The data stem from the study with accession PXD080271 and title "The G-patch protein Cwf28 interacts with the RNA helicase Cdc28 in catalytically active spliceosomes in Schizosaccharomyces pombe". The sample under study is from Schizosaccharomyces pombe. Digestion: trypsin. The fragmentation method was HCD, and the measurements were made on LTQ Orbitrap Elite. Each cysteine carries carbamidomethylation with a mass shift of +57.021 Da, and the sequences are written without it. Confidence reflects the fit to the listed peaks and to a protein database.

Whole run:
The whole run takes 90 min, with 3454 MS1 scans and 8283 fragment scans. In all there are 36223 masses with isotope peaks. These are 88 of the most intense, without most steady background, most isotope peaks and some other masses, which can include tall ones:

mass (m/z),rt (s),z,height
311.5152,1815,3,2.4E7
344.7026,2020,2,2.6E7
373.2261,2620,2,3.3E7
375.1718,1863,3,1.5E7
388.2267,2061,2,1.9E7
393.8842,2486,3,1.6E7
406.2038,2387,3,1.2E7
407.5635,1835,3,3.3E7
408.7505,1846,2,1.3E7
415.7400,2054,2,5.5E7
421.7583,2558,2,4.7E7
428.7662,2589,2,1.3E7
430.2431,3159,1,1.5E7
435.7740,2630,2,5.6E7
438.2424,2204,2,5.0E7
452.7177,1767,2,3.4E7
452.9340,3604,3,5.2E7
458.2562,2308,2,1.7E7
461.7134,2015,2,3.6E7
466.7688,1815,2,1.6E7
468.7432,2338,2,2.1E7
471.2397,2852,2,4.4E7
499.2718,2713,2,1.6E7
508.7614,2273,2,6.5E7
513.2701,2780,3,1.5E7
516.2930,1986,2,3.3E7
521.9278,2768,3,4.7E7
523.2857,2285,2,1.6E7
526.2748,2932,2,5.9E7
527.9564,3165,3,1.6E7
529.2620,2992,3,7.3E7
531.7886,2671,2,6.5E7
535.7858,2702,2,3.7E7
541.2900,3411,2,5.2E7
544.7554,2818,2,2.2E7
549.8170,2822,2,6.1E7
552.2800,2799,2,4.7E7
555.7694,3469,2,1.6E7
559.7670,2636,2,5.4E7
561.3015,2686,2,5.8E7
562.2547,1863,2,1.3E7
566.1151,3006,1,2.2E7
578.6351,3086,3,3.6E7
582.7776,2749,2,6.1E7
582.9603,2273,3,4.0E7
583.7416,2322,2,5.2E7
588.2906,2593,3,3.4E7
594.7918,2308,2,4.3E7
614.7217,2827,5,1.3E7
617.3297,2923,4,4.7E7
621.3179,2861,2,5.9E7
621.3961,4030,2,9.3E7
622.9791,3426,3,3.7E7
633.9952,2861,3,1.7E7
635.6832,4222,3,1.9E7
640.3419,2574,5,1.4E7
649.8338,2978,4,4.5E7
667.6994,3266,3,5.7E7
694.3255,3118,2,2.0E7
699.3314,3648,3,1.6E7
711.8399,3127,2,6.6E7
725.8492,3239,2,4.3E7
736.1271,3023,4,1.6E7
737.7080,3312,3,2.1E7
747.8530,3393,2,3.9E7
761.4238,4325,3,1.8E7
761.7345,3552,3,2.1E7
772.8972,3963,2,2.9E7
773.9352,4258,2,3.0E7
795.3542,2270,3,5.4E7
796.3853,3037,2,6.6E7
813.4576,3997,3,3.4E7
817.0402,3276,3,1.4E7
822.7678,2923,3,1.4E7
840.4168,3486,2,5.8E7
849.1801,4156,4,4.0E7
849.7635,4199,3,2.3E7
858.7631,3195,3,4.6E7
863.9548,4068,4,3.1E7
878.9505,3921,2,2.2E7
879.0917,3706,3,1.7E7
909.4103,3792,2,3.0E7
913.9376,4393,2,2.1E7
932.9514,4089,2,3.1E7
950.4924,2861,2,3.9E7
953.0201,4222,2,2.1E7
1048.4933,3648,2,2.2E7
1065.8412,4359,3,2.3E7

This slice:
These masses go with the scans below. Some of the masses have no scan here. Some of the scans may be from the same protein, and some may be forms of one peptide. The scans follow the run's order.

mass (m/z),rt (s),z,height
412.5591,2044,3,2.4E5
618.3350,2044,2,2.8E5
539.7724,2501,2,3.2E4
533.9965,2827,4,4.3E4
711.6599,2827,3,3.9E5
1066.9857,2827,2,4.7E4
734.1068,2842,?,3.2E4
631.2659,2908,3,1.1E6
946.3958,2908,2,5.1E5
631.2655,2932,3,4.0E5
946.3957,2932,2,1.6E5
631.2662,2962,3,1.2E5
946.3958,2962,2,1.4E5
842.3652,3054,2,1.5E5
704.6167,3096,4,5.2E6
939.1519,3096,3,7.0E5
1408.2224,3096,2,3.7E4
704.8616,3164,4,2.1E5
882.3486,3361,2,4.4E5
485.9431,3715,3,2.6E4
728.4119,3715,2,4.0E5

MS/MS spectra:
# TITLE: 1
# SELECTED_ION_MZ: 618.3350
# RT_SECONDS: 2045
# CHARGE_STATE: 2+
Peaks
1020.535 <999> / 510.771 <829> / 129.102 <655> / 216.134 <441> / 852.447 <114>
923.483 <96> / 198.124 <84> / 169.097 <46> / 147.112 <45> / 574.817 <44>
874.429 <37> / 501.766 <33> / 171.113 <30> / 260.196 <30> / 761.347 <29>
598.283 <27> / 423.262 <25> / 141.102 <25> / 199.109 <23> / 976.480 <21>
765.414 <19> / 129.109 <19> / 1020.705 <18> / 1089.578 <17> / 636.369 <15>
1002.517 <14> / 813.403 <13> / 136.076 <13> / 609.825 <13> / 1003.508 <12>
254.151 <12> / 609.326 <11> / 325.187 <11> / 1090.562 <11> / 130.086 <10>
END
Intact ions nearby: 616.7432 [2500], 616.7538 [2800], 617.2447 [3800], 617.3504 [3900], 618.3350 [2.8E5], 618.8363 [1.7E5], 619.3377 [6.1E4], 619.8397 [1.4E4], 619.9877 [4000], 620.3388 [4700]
Leading candidate: SKPASENVYLK
Match confidence: 0.99
From: Large ribosomal subunit protein eL18B (rpl1802, Q8TFH1) (or a close relative)
Peak annotations:
m/z 129.102: y1-18
m/z 130.086: y1-17
m/z 136.076: Y immonium
m/z 141.102: PA-28 internal
m/z 147.112: y1
m/z 169.097: PA internal
m/z 198.124: b2-18
m/z 199.109: b2-17
m/z 216.134: b2
m/z 260.196: y2
m/z 423.262: y3
m/z 501.766: y9-18(2+)
m/z 510.771: y9(2+)
m/z 574.817: y10(2+)
m/z 598.283: PASENV internal
m/z 609.326: p-18(2+)
m/z 609.825: p-17(2+)
m/z 636.369: y5
m/z 765.414: y6
m/z 813.403: b8
m/z 852.447: y7
m/z 923.483: y8
m/z 976.480: b9
m/z 1002.517: y9-18
m/z 1003.508: y9-17
m/z 1020.535: y9

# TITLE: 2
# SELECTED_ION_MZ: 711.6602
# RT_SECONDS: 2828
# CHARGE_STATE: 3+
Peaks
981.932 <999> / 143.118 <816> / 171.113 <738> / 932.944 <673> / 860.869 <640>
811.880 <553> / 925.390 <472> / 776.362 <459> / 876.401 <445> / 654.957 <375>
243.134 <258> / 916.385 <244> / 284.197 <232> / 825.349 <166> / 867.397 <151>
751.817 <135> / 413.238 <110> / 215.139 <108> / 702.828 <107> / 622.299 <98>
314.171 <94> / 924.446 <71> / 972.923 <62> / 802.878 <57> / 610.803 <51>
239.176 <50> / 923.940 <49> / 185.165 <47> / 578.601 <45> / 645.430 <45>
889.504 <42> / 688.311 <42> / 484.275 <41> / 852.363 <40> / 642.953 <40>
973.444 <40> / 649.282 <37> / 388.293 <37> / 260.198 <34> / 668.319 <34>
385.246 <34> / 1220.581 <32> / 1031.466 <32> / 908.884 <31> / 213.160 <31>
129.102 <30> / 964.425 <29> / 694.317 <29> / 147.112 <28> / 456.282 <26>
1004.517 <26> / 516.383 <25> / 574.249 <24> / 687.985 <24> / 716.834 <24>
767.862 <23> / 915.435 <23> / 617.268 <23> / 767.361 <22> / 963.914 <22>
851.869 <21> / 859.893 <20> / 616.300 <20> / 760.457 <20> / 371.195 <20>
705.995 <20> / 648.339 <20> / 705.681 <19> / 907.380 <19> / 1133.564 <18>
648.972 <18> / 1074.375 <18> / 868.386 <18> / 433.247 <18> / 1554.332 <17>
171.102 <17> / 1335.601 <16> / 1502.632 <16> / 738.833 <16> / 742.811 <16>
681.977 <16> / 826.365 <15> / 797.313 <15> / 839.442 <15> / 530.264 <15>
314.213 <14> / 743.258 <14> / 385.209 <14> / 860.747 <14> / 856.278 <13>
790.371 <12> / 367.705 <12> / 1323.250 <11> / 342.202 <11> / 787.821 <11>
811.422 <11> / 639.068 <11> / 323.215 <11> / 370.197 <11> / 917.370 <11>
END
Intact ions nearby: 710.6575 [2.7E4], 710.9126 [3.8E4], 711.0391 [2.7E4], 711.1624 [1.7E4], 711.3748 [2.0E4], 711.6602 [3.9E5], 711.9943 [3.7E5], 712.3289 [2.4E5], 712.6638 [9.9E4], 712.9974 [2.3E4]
Leading candidate: AVLEAFS(+79.97)DSEDEDEKKLK
Match confidence: 0.99
From: Pre-mRNA-splicing factor cwf28 (cwf28, O43031)
Peak annotations:
m/z 129.102: y1-18
m/z 143.118: a2
m/z 147.112: y1
m/z 171.113: b2
m/z 185.165: VL-28 internal
m/z 213.160: VL internal
m/z 215.139: LE-28 internal
m/z 243.134: LE internal
m/z 260.198: y2
m/z 284.197: b3
m/z 314.171: LEA internal
m/z 314.213: y5-18(2+)
m/z 323.215: y5(2+)
m/z 342.202: VLE internal
m/z 385.246: a4
m/z 388.293: y3
m/z 413.238: b4
m/z 456.282: a5
m/z 484.275: b5
m/z 516.383: y4
m/z 610.803: y10(2+)
m/z 645.430: y5
m/z 654.957: y16(3+)
m/z 668.319: y11(2+)
m/z 702.828: y12-98(2+)
m/z 742.811: y12-18(2+)
m/z 751.817: y12(2+)
m/z 760.457: y6
m/z 776.362: y13-98(2+)
m/z 811.880: y14-98(2+)
m/z 825.349: y13(2+)
m/z 851.869: y14-18(2+)
m/z 852.363: y14-17(2+)
m/z 860.869: y14(2+)
m/z 876.401: y15-98(2+)
m/z 889.504: y7
m/z 916.385: y15-18(2+)
m/z 925.390: y15(2+)
m/z 932.944: y16-98(2+)
m/z 972.923: y16-18(2+)
m/z 981.932: y16(2+)
m/z 1004.517: y8
m/z 1031.466: y17(2+)
m/z 1133.564: y9
m/z 1502.632: y12

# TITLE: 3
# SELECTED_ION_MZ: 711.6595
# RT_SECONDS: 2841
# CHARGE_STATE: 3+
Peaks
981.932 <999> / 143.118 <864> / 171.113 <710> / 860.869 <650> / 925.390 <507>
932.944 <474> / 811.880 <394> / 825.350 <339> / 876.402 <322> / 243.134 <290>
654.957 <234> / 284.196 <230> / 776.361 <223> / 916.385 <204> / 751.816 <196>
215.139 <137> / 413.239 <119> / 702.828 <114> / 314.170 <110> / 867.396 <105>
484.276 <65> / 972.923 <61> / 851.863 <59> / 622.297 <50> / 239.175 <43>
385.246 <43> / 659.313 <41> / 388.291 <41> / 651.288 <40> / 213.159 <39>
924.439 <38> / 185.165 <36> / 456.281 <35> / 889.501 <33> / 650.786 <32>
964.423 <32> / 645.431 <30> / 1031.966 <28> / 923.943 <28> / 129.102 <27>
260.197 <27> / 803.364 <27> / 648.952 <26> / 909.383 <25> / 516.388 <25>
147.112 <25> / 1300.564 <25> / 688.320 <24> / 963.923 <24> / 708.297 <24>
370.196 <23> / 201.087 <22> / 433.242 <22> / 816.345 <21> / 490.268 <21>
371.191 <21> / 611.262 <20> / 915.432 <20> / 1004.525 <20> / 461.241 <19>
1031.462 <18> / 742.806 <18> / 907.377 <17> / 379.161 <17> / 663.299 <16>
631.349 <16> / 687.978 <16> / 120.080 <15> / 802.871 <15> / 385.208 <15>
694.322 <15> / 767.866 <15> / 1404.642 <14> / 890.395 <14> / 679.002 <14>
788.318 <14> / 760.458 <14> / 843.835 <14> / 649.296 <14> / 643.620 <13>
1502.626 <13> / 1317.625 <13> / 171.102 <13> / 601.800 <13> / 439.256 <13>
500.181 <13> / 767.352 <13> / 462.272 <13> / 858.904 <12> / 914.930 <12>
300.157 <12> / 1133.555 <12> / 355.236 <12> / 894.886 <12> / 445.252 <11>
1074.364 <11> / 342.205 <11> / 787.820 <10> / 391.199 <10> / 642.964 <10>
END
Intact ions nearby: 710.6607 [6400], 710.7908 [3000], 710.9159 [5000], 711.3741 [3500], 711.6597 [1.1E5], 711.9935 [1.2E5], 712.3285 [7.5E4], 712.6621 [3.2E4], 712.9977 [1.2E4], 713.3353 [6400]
Same precursor as scan 2 and at about the same time. A modification may sit on another residue here, which would move the fragments between the two sites. Shared peaks include that scan's y12, y12(2+), y13(2+), y14(2+), y15(2+), y16(2+), y16(3+) and y17(2+).
Leading candidate: AVLEAFSDS(+79.97)EDEDEKKLK
Match confidence: 0.99
From: Pre-mRNA-splicing factor cwf28 (cwf28, O43031)
Peak annotations:
m/z 120.080: F immonium
m/z 129.102: y1-18
m/z 143.118: a2
m/z 147.112: y1
m/z 171.113: b2
m/z 185.165: VL-28 internal
m/z 201.087: EA internal
m/z 213.159: VL internal
m/z 215.139: LE-28 internal
m/z 243.134: LE internal
m/z 260.197: y2
m/z 284.196: b3
m/z 314.170: LEA internal
m/z 342.205: VLE internal
m/z 385.246: a4
m/z 388.291: y3
m/z 413.239: b4
m/z 445.252: y7(2+)
m/z 456.281: a5
m/z 461.241: LEAF internal
m/z 484.276: b5
m/z 516.388: y4
m/z 601.800: y10-98(2+)
m/z 631.349: b6
m/z 645.431: y5
m/z 650.786: y10(2+)
m/z 651.288: y10(2+)+i
m/z 654.957: y16(3+)
m/z 659.313: y11-98(2+)
m/z 679.002: p-98(3+)
m/z 687.978: y17(3+)
m/z 702.828: y12-98(2+)
m/z 708.297: y11(2+)
m/z 742.806: y12-18(2+)
m/z 751.816: y12(2+)
m/z 760.458: y6
m/z 776.361: y13-98(2+)
m/z 811.880: y14-98(2+)
m/z 816.345: y13-18(2+)
m/z 825.350: y13(2+)
m/z 851.863: y14-18(2+)
m/z 860.869: y14(2+)
m/z 876.402: y15-98(2+)
m/z 889.501: y7
m/z 916.385: y15-18(2+)
m/z 925.390: y15(2+)
m/z 932.944: y16-98(2+)
m/z 972.923: y16-18(2+)
m/z 981.932: y16(2+)
m/z 1004.525: y8
m/z 1031.462: y17(2+)
m/z 1031.966: y17(2+)+i
m/z 1300.564: y10
m/z 1317.625: y11-98
m/z 1404.642: y12-98
m/z 1502.626: y12

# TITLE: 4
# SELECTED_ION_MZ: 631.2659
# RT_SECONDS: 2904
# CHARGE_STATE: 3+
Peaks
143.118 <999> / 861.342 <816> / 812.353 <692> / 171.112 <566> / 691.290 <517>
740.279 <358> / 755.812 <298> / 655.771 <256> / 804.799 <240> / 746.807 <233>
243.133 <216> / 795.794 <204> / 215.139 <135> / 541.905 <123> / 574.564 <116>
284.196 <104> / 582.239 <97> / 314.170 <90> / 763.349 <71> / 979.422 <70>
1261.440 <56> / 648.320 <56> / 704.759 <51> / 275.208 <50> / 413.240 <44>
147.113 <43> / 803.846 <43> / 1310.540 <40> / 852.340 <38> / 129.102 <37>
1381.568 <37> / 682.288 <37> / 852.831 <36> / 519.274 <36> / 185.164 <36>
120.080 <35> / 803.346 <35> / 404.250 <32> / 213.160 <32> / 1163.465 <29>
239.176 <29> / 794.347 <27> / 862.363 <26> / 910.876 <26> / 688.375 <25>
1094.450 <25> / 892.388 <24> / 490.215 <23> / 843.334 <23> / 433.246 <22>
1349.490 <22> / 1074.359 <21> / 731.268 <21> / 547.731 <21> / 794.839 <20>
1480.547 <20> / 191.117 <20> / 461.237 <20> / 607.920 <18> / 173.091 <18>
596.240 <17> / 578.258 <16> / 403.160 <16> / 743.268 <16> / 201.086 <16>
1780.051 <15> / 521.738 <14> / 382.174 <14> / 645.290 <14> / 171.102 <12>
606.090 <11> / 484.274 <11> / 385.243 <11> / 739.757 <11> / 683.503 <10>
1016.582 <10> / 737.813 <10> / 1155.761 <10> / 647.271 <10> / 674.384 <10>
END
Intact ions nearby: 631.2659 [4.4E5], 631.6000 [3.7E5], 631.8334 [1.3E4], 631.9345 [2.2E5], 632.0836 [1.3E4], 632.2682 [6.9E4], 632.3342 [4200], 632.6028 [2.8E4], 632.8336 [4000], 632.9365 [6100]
Against scan 3, this peptide measures about 241.18 Da lighter. Shared peaks include scan 3's b2, b3, b4, b5 and y1. Moved by the same mass: that scan's y4 to 275.208 (y2 here), y5 to 404.250 (y3 here), y6 to 519.274 (y4 here), y7 to 648.320 (y5 here), y8 to 763.349 (y6 here).
Leading candidate: AVLEAFS(+79.97)DSEDEDEKK
Match confidence: 0.99
From: Pre-mRNA-splicing factor cwf28 (cwf28, O43031)
Peak annotations:
m/z 120.080: F immonium
m/z 129.102: y1-18
m/z 143.118: a2
m/z 147.113: y1
m/z 171.112: b2
m/z 173.091: EA-28 internal
m/z 185.164: VL-28 internal
m/z 201.086: EA internal
m/z 213.160: VL internal
m/z 215.139: LE-28 internal
m/z 243.133: LE internal
m/z 275.208: y2
m/z 284.196: b3
m/z 314.170: LEA internal
m/z 382.174: y6(2+)
m/z 385.243: a4
m/z 404.250: y3
m/z 413.240: b4
m/z 461.237: LEAF internal
m/z 484.274: b5
m/z 490.215: y8(2+)
m/z 519.274: y4
m/z 547.731: y9(2+)
m/z 574.564: y14(3+)
m/z 582.239: y10-98(2+)
m/z 648.320: y5
m/z 655.771: y11-98(2+)
m/z 691.290: y12-98(2+)
m/z 704.759: y11(2+)
m/z 731.268: y12-18(2+)
m/z 740.279: y12(2+)
m/z 755.812: y13-98(2+)
m/z 763.349: y6
m/z 795.794: y13-18(2+)
m/z 804.799: y13(2+)
m/z 812.353: y14-98(2+)
m/z 852.340: y14-18(2+)
m/z 852.831: y14-17(2+)
m/z 861.342: y14(2+)
m/z 892.388: y7
m/z 910.876: y15(2+)
m/z 979.422: y8
m/z 1094.450: y9
m/z 1163.465: y10-98
m/z 1261.440: y10
m/z 1310.540: y11-98
m/z 1381.568: y12-98

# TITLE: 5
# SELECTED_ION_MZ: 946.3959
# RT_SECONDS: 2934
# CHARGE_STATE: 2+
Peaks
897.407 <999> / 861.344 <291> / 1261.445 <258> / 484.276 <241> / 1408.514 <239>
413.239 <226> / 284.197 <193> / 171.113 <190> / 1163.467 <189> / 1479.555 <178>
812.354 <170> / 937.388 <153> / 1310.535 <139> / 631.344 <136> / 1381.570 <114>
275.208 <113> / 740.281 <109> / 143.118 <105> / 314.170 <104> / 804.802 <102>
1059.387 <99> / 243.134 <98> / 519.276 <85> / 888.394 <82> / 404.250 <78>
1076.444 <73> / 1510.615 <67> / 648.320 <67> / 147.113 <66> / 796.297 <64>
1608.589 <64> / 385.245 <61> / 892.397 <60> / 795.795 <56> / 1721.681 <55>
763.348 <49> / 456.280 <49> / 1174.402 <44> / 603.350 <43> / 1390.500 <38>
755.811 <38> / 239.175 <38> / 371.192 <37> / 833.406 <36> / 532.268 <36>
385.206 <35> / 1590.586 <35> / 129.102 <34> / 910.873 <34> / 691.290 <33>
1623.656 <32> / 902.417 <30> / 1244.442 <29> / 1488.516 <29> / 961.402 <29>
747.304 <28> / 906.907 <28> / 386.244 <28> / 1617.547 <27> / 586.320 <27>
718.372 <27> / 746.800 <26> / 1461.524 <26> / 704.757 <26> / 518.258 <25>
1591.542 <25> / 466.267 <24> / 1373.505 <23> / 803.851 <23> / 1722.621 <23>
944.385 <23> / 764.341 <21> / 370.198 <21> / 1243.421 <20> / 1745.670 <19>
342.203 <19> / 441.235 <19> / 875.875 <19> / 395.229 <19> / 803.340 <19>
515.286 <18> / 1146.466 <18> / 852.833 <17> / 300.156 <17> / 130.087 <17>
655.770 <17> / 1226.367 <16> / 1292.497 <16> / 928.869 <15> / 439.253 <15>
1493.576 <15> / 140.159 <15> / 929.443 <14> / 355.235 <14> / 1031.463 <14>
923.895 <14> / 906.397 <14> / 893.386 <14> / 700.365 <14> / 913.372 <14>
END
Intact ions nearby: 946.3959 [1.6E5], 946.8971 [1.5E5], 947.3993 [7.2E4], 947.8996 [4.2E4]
Same neutral mass as scan 4, in a different charge state and at about the same time. A modification may sit on another residue here, which would move the fragments between the two sites. The peaks in common include scan 4's y6, y7, y10, y11(2+), y12(2+), y13(2+), y14(2+) and y15(2+).
Leading candidate: AVLEAFSDS(+79.97)EDEDEKK
Match confidence: 0.99
From: Pre-mRNA-splicing factor cwf28 (cwf28, O43031)
Peak annotations:
m/z 129.102: y1-18
m/z 130.087: y1-17
m/z 143.118: a2
m/z 147.113: y1
m/z 171.113: b2
m/z 243.134: LE internal
m/z 275.208: y2
m/z 284.197: b3
m/z 314.170: LEA internal
m/z 342.203: VLE internal
m/z 385.245: a4
m/z 386.244: y3-18
m/z 395.229: b4-18
m/z 404.250: y3
m/z 413.239: b4
m/z 456.280: a5
m/z 466.267: b5-18
m/z 484.276: b5
m/z 519.276: y4
m/z 603.350: a6
m/z 631.344: b6
m/z 648.320: y5
m/z 655.770: y11-98(2+)
m/z 691.290: y12-98(2+)
m/z 700.365: b7-18
m/z 704.757: y11(2+)
m/z 718.372: b7
m/z 740.281: y12(2+)
m/z 755.811: y13-98(2+)
m/z 763.348: y6
m/z 795.795: y13-18(2+)
m/z 796.297: y13-18(2+)+i
m/z 804.802: y13(2+)
m/z 812.354: y14-98(2+)
m/z 833.406: b8
m/z 852.833: y14-17(2+)
m/z 861.344: y14(2+)
m/z 892.397: y7
m/z 897.407: p-98(2+)
m/z 902.417: b9-98
m/z 910.873: y15(2+)
m/z 937.388: p-18(2+)
m/z 961.402: y8-98
m/z 1031.463: b10-98
m/z 1059.387: y8
m/z 1076.444: y9-98
m/z 1163.467: y10-98
m/z 1174.402: y9
m/z 1261.445: y10
m/z 1310.535: y11-98
m/z 1373.505: b12
m/z 1381.570: y12-98
m/z 1390.500: y11-18
m/z 1408.514: y11
m/z 1479.555: y12
m/z 1510.615: y13-98
m/z 1590.586: y13-18
m/z 1608.589: y13
m/z 1721.681: y14
m/z 1745.670: b15

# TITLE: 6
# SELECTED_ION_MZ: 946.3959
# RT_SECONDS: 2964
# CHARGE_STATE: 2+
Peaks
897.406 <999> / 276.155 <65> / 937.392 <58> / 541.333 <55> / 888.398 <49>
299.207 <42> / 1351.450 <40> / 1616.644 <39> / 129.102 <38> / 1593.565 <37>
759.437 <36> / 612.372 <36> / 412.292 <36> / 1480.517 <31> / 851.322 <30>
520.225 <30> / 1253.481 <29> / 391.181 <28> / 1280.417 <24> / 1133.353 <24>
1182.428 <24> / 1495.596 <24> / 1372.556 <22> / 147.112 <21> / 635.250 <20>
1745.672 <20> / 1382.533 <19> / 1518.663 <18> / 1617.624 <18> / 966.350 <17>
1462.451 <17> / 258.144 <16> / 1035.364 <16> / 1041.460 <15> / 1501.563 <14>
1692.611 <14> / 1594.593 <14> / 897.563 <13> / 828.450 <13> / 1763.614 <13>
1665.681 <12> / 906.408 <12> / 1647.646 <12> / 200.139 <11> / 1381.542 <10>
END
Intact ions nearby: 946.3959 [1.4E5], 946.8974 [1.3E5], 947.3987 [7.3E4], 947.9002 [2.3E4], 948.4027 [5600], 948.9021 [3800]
Leading candidate: KAVLEAFS(+79.97)DSEDEDEK
Match confidence: 0.99
From: Pre-mRNA-splicing factor cwf28 (cwf28, O43031)
Peak annotations:
m/z 129.102: y1-18
m/z 147.112: y1
m/z 200.139: b2
m/z 258.144: y2-18
m/z 276.155: y2
m/z 299.207: b3
m/z 391.181: y3
m/z 412.292: b4
m/z 520.225: y4
m/z 541.333: b5
m/z 612.372: b6
m/z 635.250: y5
m/z 759.437: b7
m/z 828.450: b8-98
m/z 851.322: y7
m/z 897.406: p-98(2+)
m/z 937.392: p-18(2+)
m/z 966.350: y8
m/z 1035.364: y9-98
m/z 1041.460: b9
m/z 1133.353: y9
m/z 1182.428: y10-98
m/z 1253.481: y11-98
m/z 1280.417: y10
m/z 1351.450: y11
m/z 1372.556: b12
m/z 1382.533: y12-98
m/z 1495.596: y13-98
m/z 1518.663: b14-98
m/z 1593.565: y13
m/z 1616.644: b14
m/z 1745.672: b15

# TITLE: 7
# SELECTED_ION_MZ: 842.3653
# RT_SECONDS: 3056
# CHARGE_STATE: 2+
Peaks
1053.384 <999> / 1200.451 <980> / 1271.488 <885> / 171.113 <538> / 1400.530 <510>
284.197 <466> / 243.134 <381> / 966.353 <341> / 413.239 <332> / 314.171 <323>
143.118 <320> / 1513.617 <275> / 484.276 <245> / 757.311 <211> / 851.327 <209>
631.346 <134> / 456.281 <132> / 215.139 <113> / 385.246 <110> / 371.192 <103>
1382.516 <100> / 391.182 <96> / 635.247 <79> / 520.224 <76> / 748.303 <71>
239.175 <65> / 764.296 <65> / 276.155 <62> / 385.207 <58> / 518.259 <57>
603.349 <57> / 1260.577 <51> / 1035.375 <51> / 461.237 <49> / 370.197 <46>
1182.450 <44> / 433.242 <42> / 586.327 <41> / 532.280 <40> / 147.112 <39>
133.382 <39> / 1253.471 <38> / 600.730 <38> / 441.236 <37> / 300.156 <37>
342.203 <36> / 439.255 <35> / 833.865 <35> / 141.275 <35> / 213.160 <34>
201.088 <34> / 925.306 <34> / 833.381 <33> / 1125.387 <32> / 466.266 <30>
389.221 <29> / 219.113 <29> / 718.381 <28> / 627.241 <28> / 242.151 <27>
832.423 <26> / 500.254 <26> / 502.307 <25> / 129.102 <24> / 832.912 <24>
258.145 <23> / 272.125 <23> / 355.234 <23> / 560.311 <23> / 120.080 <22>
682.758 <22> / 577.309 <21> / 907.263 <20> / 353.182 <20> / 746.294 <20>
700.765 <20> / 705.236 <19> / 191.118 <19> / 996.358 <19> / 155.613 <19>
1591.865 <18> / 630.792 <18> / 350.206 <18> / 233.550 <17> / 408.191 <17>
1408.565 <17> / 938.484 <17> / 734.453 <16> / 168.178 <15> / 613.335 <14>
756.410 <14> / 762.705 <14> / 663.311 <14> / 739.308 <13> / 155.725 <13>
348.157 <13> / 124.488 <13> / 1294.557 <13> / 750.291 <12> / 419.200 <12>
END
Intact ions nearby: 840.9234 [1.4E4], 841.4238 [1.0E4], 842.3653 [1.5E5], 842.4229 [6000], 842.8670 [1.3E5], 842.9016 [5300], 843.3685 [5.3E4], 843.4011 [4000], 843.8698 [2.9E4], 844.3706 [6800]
Against scan 4, the neutral mass is about 208.06 Da lighter. The peaks in common include that scan's b2, b3, b4, b5 and y1. Moved by the same mass, divided by the ion's charge: that scan's y10 to 1053.384 (y9 here), y11(2+) to 600.730 (y10(2+) here), y13(2+) to 700.765 (y12(2+) here), y14(2+) to 757.311 (y13(2+) here).
Leading candidate: AVLEAFSDSEDEDEK
Match confidence: 0.99
From: Pre-mRNA-splicing factor cwf28 (cwf28, O43031)
Peak annotations:
m/z 120.080: F immonium
m/z 129.102: y1-18
m/z 143.118: a2
m/z 147.112: y1
m/z 171.113: b2
m/z 191.118: AF-28 internal
m/z 201.088: EA internal
m/z 213.160: VL internal
m/z 215.139: LE-28 internal
m/z 219.113: AF internal
m/z 243.134: LE internal
m/z 258.145: y2-18
m/z 276.155: y2
m/z 284.197: b3
m/z 314.171: LEA internal
m/z 342.203: VLE internal
m/z 348.157: EAF internal
m/z 385.246: a4
m/z 391.182: y3
m/z 413.239: b4
m/z 456.281: a5
m/z 461.237: LEAF internal
m/z 466.266: b5-18
m/z 484.276: b5
m/z 520.224: y4
m/z 600.730: y10(2+)
m/z 603.349: a6
m/z 613.335: b6-18
m/z 627.241: y11-18(2+)
m/z 631.346: b6
m/z 635.247: y5
m/z 700.765: y12(2+)
m/z 718.381: b7
m/z 748.303: y13-18(2+)
m/z 757.311: y13(2+)
m/z 764.296: y6
m/z 851.327: y7
m/z 966.353: y8
m/z 1035.375: y9-18
m/z 1053.384: y9
m/z 1182.450: y10-18
m/z 1200.451: y10
m/z 1253.471: y11-18
m/z 1271.488: y11
m/z 1382.516: y12-18
m/z 1400.530: y12
m/z 1408.565: b13
m/z 1513.617: y13

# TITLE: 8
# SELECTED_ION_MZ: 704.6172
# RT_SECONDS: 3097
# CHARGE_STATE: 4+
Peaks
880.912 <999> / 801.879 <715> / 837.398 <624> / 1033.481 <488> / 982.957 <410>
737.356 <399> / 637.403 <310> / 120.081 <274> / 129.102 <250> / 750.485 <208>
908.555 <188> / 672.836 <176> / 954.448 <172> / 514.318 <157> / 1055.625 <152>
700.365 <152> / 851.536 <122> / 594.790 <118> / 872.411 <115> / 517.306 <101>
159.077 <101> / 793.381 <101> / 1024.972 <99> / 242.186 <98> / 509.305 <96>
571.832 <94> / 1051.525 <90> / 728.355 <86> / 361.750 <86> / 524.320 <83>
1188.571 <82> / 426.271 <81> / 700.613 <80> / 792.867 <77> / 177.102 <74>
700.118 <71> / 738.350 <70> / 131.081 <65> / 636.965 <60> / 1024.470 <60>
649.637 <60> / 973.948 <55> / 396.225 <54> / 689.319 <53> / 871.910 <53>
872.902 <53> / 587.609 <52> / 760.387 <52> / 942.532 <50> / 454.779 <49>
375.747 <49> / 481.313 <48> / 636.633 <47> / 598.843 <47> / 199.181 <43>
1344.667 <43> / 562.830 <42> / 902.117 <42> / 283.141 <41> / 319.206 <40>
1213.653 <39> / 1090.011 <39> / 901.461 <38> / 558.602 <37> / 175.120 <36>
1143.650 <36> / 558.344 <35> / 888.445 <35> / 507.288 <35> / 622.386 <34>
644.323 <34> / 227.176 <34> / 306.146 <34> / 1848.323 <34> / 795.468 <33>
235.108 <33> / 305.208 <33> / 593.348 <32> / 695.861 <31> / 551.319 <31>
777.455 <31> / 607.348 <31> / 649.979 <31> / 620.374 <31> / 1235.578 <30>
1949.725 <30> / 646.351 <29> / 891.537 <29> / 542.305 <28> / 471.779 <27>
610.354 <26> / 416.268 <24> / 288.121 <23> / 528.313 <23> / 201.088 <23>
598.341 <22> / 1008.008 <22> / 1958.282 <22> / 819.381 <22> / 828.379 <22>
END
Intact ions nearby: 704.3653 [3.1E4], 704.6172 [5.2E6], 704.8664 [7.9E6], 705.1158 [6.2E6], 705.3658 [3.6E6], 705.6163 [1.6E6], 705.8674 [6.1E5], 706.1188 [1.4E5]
Leading candidate: LKGPQLITGFSAEEGVHYQNETIQR
Match confidence: 0.99
From: Pre-mRNA-splicing factor cwf28 (cwf28, O43031)
Peak annotations:
m/z 120.081: F immonium
m/z 131.081: TG-28 internal
m/z 159.077: TG internal
m/z 175.120: y1
m/z 199.181: LI-28 internal
m/z 201.088: AE internal
m/z 227.176: LI internal
m/z 235.108: FS internal
m/z 242.186: b2
m/z 283.141: GPQ internal
m/z 288.121: SAE internal
m/z 306.146: TGF internal
m/z 319.206: b6(2+)
m/z 375.747: b7(2+)
m/z 396.225: GPQL internal
m/z 416.268: y3
m/z 426.271: b8(2+)
m/z 454.779: b9(2+)
m/z 507.288: b5-17
m/z 517.306: y4
m/z 524.320: b5
m/z 528.313: b10(2+)
m/z 558.602: y14(3+)
m/z 562.830: b11-18(2+)
m/z 571.832: b11(2+)
m/z 587.609: y15(3+)
m/z 594.790: y9(2+)
m/z 598.341: b12-18(2+)
m/z 598.843: b12-17(2+)
m/z 607.348: b12(2+)
m/z 610.354: PQLITG internal
m/z 620.374: b6-17
m/z 636.633: y16(3+)
m/z 636.965: y16(3+)+i
m/z 637.403: b6
m/z 644.323: y10(2+)
m/z 646.351: y5
m/z 672.836: y11(2+)
m/z 689.319: y18(3+)
m/z 700.118: p-18(4+)
m/z 700.365: p-17(4+)
m/z 700.613: p-17(4+)+i
m/z 728.355: y12-18(2+)
m/z 737.356: y12(2+)
m/z 750.485: b7
m/z 760.387: y6
m/z 792.867: y13-18(2+)
m/z 801.879: y13(2+)
m/z 828.379: y14-18(2+)
m/z 837.398: y14(2+)
m/z 851.536: b8
m/z 871.910: y15-18(2+)
m/z 872.411: y15-17(2+)
m/z 880.912: y15(2+)
m/z 888.445: y7
m/z 891.537: b9-17
m/z 901.461: y24(3+)
m/z 908.555: b9
m/z 954.448: y16(2+)
m/z 973.948: y17-18(2+)
m/z 982.957: y17(2+)
m/z 1024.470: y18-18(2+)
m/z 1024.972: y18-17(2+)
m/z 1033.481: y18(2+)
m/z 1051.525: y8
m/z 1055.625: b10
m/z 1090.011: y19(2+)
m/z 1188.571: y9
m/z 1344.667: y11

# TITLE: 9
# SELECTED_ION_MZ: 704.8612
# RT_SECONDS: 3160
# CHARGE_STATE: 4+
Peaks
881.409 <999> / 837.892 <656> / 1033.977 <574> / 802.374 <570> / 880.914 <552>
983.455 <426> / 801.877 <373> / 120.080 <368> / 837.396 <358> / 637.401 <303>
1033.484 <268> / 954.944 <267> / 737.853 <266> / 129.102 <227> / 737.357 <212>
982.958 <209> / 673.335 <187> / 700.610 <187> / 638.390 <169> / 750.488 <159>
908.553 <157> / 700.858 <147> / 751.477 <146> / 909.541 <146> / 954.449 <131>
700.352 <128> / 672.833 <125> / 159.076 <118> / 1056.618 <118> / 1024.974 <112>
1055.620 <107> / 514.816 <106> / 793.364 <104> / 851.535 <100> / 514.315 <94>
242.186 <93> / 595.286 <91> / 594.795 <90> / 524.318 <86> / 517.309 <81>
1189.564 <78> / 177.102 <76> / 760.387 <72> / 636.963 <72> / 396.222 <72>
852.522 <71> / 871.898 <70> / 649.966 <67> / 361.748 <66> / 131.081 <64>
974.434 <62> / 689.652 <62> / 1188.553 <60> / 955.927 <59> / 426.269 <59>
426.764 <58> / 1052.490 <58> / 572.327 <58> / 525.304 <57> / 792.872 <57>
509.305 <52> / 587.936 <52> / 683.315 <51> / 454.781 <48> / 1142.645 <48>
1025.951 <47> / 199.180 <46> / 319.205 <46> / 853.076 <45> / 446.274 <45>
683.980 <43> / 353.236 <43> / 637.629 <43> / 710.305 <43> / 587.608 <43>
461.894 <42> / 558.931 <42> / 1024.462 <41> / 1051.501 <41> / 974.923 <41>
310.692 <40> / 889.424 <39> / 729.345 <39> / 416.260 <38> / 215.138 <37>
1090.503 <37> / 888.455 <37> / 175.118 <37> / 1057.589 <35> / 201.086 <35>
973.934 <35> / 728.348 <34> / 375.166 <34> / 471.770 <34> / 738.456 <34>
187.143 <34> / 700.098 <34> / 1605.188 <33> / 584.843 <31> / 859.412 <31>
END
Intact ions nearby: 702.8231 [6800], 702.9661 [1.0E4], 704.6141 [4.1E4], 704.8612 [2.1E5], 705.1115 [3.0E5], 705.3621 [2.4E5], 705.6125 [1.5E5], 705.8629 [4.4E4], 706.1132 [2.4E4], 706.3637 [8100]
Against scan 8, the neutral mass is about 0.98 Da heavier. The peaks in common include that scan's b8(2+), b9, b9(2+), b10, y1, y3, y4 and y6. Shifted by that mass, divided by the ion's charge: scan 8's y7 to 889.424, y8 to 1052.490, y9 to 1189.564, y9(2+) to 595.286, y11(2+) to 673.335.
Leading candidate: LKGPQLITGFSAEEGVHYQ(+0.98)NETIQR
Match confidence: 0.65
Competing matches: LKGPQLITGFSAEEGVHYQNETIQR isolated at M+1 (prob. 0.20); anything else (prob. 0.15)
From: Pre-mRNA-splicing factor cwf28 (cwf28, O43031)
Peak annotations under the best match:
m/z 120.080: F immonium
m/z 131.081: TG-28 internal
m/z 159.076: TG internal
m/z 175.118: y1
m/z 187.143: IT-28 internal
m/z 201.086: AE internal
m/z 215.138: IT internal
m/z 242.186: b2
m/z 310.692: b6-17(2+)
m/z 319.205: b6(2+)
m/z 396.222: GPQL internal
m/z 416.260: y3
m/z 426.269: b8(2+)
m/z 446.274: b9-17(2+)
m/z 454.781: b9(2+)
m/z 517.309: y4
m/z 524.318: b5
m/z 558.931: y14(3+)
m/z 587.936: y15(3+)
m/z 595.286: y9(2+)
m/z 636.963: y16(3+)
m/z 637.401: b6
m/z 673.335: y11(2+)
m/z 689.652: y18(3+)
m/z 700.352: p-18(4+)
m/z 700.610: p-17(4+)
m/z 700.858: p-17(4+)+i
m/z 729.345: y12-17(2+)
m/z 737.853: y12(2+)
m/z 750.488: b7
m/z 760.387: y6
m/z 793.364: y13-18(2+)
m/z 802.374: y13(2+)
m/z 837.892: y14(2+)
m/z 851.535: b8
m/z 881.409: y15(2+)
m/z 889.424: y7
m/z 908.553: b9
m/z 954.944: y16(2+)
m/z 974.434: y17-18(2+)
m/z 974.923: y17-17(2+)
m/z 983.455: y17(2+)
m/z 1024.974: y18-18(2+)
m/z 1033.977: y18(2+)
m/z 1052.490: y8
m/z 1055.620: b10
m/z 1056.618: b10+i
m/z 1090.503: y19(2+)
m/z 1142.645: b11
m/z 1189.564: y9

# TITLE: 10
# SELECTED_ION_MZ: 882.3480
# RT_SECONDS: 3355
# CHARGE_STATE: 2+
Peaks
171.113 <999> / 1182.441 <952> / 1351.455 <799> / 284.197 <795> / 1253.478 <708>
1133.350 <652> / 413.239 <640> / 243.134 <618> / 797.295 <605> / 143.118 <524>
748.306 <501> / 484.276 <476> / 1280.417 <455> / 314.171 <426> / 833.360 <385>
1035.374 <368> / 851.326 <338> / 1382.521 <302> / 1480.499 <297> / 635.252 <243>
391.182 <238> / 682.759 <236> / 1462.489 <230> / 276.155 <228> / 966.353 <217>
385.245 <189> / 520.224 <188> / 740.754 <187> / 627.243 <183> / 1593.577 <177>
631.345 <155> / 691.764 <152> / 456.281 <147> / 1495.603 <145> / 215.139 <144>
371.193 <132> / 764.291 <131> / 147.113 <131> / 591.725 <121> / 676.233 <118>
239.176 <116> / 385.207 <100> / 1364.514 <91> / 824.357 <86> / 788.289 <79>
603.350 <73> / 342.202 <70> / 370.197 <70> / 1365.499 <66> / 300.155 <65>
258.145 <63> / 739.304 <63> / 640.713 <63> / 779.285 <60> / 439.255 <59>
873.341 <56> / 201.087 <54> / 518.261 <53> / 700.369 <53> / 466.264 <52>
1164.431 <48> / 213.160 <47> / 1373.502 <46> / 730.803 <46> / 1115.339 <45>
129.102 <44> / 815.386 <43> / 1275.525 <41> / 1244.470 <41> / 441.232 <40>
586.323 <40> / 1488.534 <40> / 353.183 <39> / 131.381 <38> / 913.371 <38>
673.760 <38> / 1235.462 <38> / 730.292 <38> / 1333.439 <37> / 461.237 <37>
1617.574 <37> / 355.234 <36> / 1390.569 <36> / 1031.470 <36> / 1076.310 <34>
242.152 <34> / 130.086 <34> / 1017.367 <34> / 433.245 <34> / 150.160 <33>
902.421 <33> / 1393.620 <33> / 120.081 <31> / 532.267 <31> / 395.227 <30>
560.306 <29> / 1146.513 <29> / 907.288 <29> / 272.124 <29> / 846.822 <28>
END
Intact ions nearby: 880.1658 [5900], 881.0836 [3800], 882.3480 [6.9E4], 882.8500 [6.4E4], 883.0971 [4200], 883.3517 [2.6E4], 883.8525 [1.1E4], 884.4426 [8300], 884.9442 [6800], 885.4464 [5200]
Relative to scan 7, this peptide measures about 79.97 Da heavier. Recurring here: scan 7's y1, y2, y3, y4, y5, y6, y7 and y8. Shifted by that mass, divided by the ion's charge: scan 7's b13 to 1488.534, y9 to 1133.350, y10 to 1280.417, y10(2+) to 640.713, y11 to 1351.455.
Leading candidate: AVLEAFS(+79.97)DSEDEDEK
Match confidence: 0.99
From: Pre-mRNA-splicing factor cwf28 (cwf28, O43031)
Peak annotations:
m/z 120.081: F immonium
m/z 129.102: y1-18
m/z 130.086: y1-17
m/z 143.118: a2
m/z 147.113: y1
m/z 171.113: b2
m/z 201.087: EA internal
m/z 213.160: VL internal
m/z 215.139: LE-28 internal
m/z 243.134: LE internal
m/z 258.145: y2-18
m/z 276.155: y2
m/z 284.197: b3
m/z 314.171: LEA internal
m/z 342.202: VLE internal
m/z 385.245: a4
m/z 391.182: y3
m/z 395.227: b4-18
m/z 413.239: b4
m/z 456.281: a5
m/z 461.237: LEAF internal
m/z 466.264: b5-18
m/z 484.276: b5
m/z 520.224: y4
m/z 591.725: y10-98(2+)
m/z 603.350: a6
m/z 627.243: y11-98(2+)
m/z 631.345: b6
m/z 635.252: y5
m/z 640.713: y10(2+)
m/z 676.233: y11(2+)
m/z 691.764: y12-98(2+)
m/z 700.369: b7-98
m/z 740.754: y12(2+)
m/z 748.306: y13-98(2+)
m/z 764.291: y6
m/z 788.289: y13-18(2+)
m/z 797.295: y13(2+)
m/z 815.386: b8-98
m/z 833.360: p-98(2+)
m/z 846.822: y14(2+)
m/z 851.326: y7
m/z 873.341: p-18(2+)
m/z 902.421: b9-98
m/z 913.371: b8
m/z 966.353: y8
m/z 1031.470: b10-98
m/z 1035.374: y9-98
m/z 1115.339: y9-18
m/z 1133.350: y9
m/z 1182.441: y10-98
m/z 1244.470: b11
m/z 1253.478: y11-98
m/z 1275.525: b12-98
m/z 1280.417: y10
m/z 1333.439: y11-18
m/z 1351.455: y11
m/z 1373.502: b12
m/z 1382.521: y12-98
m/z 1390.569: b13-98
m/z 1462.489: y12-18
m/z 1480.499: y12
m/z 1488.534: b13
m/z 1495.603: y13-98
m/z 1593.577: y13
m/z 1617.574: b14

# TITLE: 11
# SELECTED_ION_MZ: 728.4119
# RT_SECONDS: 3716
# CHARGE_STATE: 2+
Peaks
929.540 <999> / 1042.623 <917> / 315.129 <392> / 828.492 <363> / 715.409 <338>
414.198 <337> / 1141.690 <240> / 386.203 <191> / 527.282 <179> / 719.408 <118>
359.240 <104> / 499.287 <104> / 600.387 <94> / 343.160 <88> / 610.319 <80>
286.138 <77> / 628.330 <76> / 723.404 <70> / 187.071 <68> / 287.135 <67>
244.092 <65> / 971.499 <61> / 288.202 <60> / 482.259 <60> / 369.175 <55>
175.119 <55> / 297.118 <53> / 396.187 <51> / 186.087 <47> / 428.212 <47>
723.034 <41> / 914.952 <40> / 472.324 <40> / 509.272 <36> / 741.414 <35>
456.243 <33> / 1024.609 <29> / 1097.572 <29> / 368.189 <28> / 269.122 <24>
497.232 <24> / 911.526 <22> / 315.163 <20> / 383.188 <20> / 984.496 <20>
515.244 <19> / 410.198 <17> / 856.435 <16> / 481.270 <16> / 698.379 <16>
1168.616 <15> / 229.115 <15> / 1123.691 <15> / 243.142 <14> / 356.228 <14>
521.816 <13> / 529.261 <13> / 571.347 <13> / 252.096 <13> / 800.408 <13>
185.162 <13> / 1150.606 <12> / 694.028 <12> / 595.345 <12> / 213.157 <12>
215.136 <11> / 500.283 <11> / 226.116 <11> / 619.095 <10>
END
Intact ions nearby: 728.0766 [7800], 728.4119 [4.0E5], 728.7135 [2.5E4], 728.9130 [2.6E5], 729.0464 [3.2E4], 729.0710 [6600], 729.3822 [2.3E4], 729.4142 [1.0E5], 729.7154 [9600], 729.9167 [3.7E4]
Leading candidate: AGGEVLTLDQLALR
Match confidence: 0.99
From: Large ribosomal subunit protein eL18B (rpl1802, Q8TFH1) (or a close relative)
Peak annotations:
m/z 175.119: y1
m/z 185.162: VL-28 internal
m/z 186.087: b3
m/z 187.071: GE internal
m/z 213.157: VL internal
m/z 244.092: DQ internal
m/z 286.138: GEV internal
m/z 287.135: a4
m/z 288.202: y2
m/z 297.118: b4-18
m/z 315.129: b4
m/z 343.160: GGEV internal
m/z 359.240: y3
m/z 386.203: a5
m/z 396.187: b5-18
m/z 414.198: b5
m/z 428.212: DQLA internal
m/z 472.324: y4
m/z 499.287: a6
m/z 509.272: b6-18
m/z 521.816: y9(2+)
m/z 527.282: b6
m/z 571.347: y10(2+)
m/z 600.387: y5
m/z 610.319: b7-18
m/z 628.330: b7
m/z 698.379: y6-17
m/z 715.409: y6
m/z 719.408: p-18(2+)
m/z 723.404: b8-18
m/z 741.414: b8
m/z 828.492: y7
m/z 856.435: b9
m/z 911.526: y8-18
m/z 929.540: y8
m/z 984.496: b10
m/z 1024.609: y9-18
m/z 1042.623: y9
m/z 1097.572: b11
m/z 1123.691: y10-18
m/z 1141.690: y10
m/z 1150.606: b12-18
m/z 1168.616: b12

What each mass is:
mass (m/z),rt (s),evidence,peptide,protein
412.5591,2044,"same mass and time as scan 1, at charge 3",SKPASENVYLK,rpl1802 (or a close relative)
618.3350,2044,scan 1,SKPASENVYLK,rpl1802 (or a close relative)
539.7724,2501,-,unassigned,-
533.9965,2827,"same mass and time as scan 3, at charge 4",AVLEAFSDS(+79.97)EDEDEKKLK,cwf28
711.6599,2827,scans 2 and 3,AVLEAFS(+79.97)DSEDEDEKKLK,cwf28
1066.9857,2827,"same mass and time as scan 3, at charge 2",AVLEAFSDS(+79.97)EDEDEKKLK,cwf28
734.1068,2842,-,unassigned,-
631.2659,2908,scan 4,AVLEAFS(+79.97)DSEDEDEKK,cwf28
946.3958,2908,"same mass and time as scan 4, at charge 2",AVLEAFS(+79.97)DSEDEDEKK,cwf28
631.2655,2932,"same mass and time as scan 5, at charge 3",AVLEAFSDS(+79.97)EDEDEKK,cwf28
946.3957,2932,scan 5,AVLEAFSDS(+79.97)EDEDEKK,cwf28
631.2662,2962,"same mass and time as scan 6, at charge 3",KAVLEAFS(+79.97)DSEDEDEK,cwf28
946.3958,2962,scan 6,KAVLEAFS(+79.97)DSEDEDEK,cwf28
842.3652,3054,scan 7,AVLEAFSDSEDEDEK,cwf28
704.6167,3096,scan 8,LKGPQLITGFSAEEGVHYQNETIQR,cwf28
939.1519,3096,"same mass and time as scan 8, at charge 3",LKGPQLITGFSAEEGVHYQNETIQR,cwf28
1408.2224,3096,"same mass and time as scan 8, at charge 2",LKGPQLITGFSAEEGVHYQNETIQR,cwf28
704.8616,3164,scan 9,LKGPQLITGFSAEEGVHYQ(+0.98)NETIQR (uncertain),cwf28
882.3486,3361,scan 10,AVLEAFS(+79.97)DSEDEDEK,cwf28
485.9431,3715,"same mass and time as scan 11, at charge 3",AGGEVLTLDQLALR,rpl1802 (or a close relative)
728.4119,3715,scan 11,AGGEVLTLDQLALR,rpl1802 (or a close relative)

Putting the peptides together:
- Scans 1 and 11: 2 peptides of Large ribosomal subunit protein eL18B (rpl1802, Q8TFH1). These scans cover residues 16-26 and 118-131 of its 187 residues. Each could also come from a close relative.
- Scans 2, 3, 4, 5, 6, 7, 8, 9 and 10: 5 peptides of Pre-mRNA-splicing factor cwf28 (cwf28, O43031). These scans cover residues 4-45 of its 381 residues.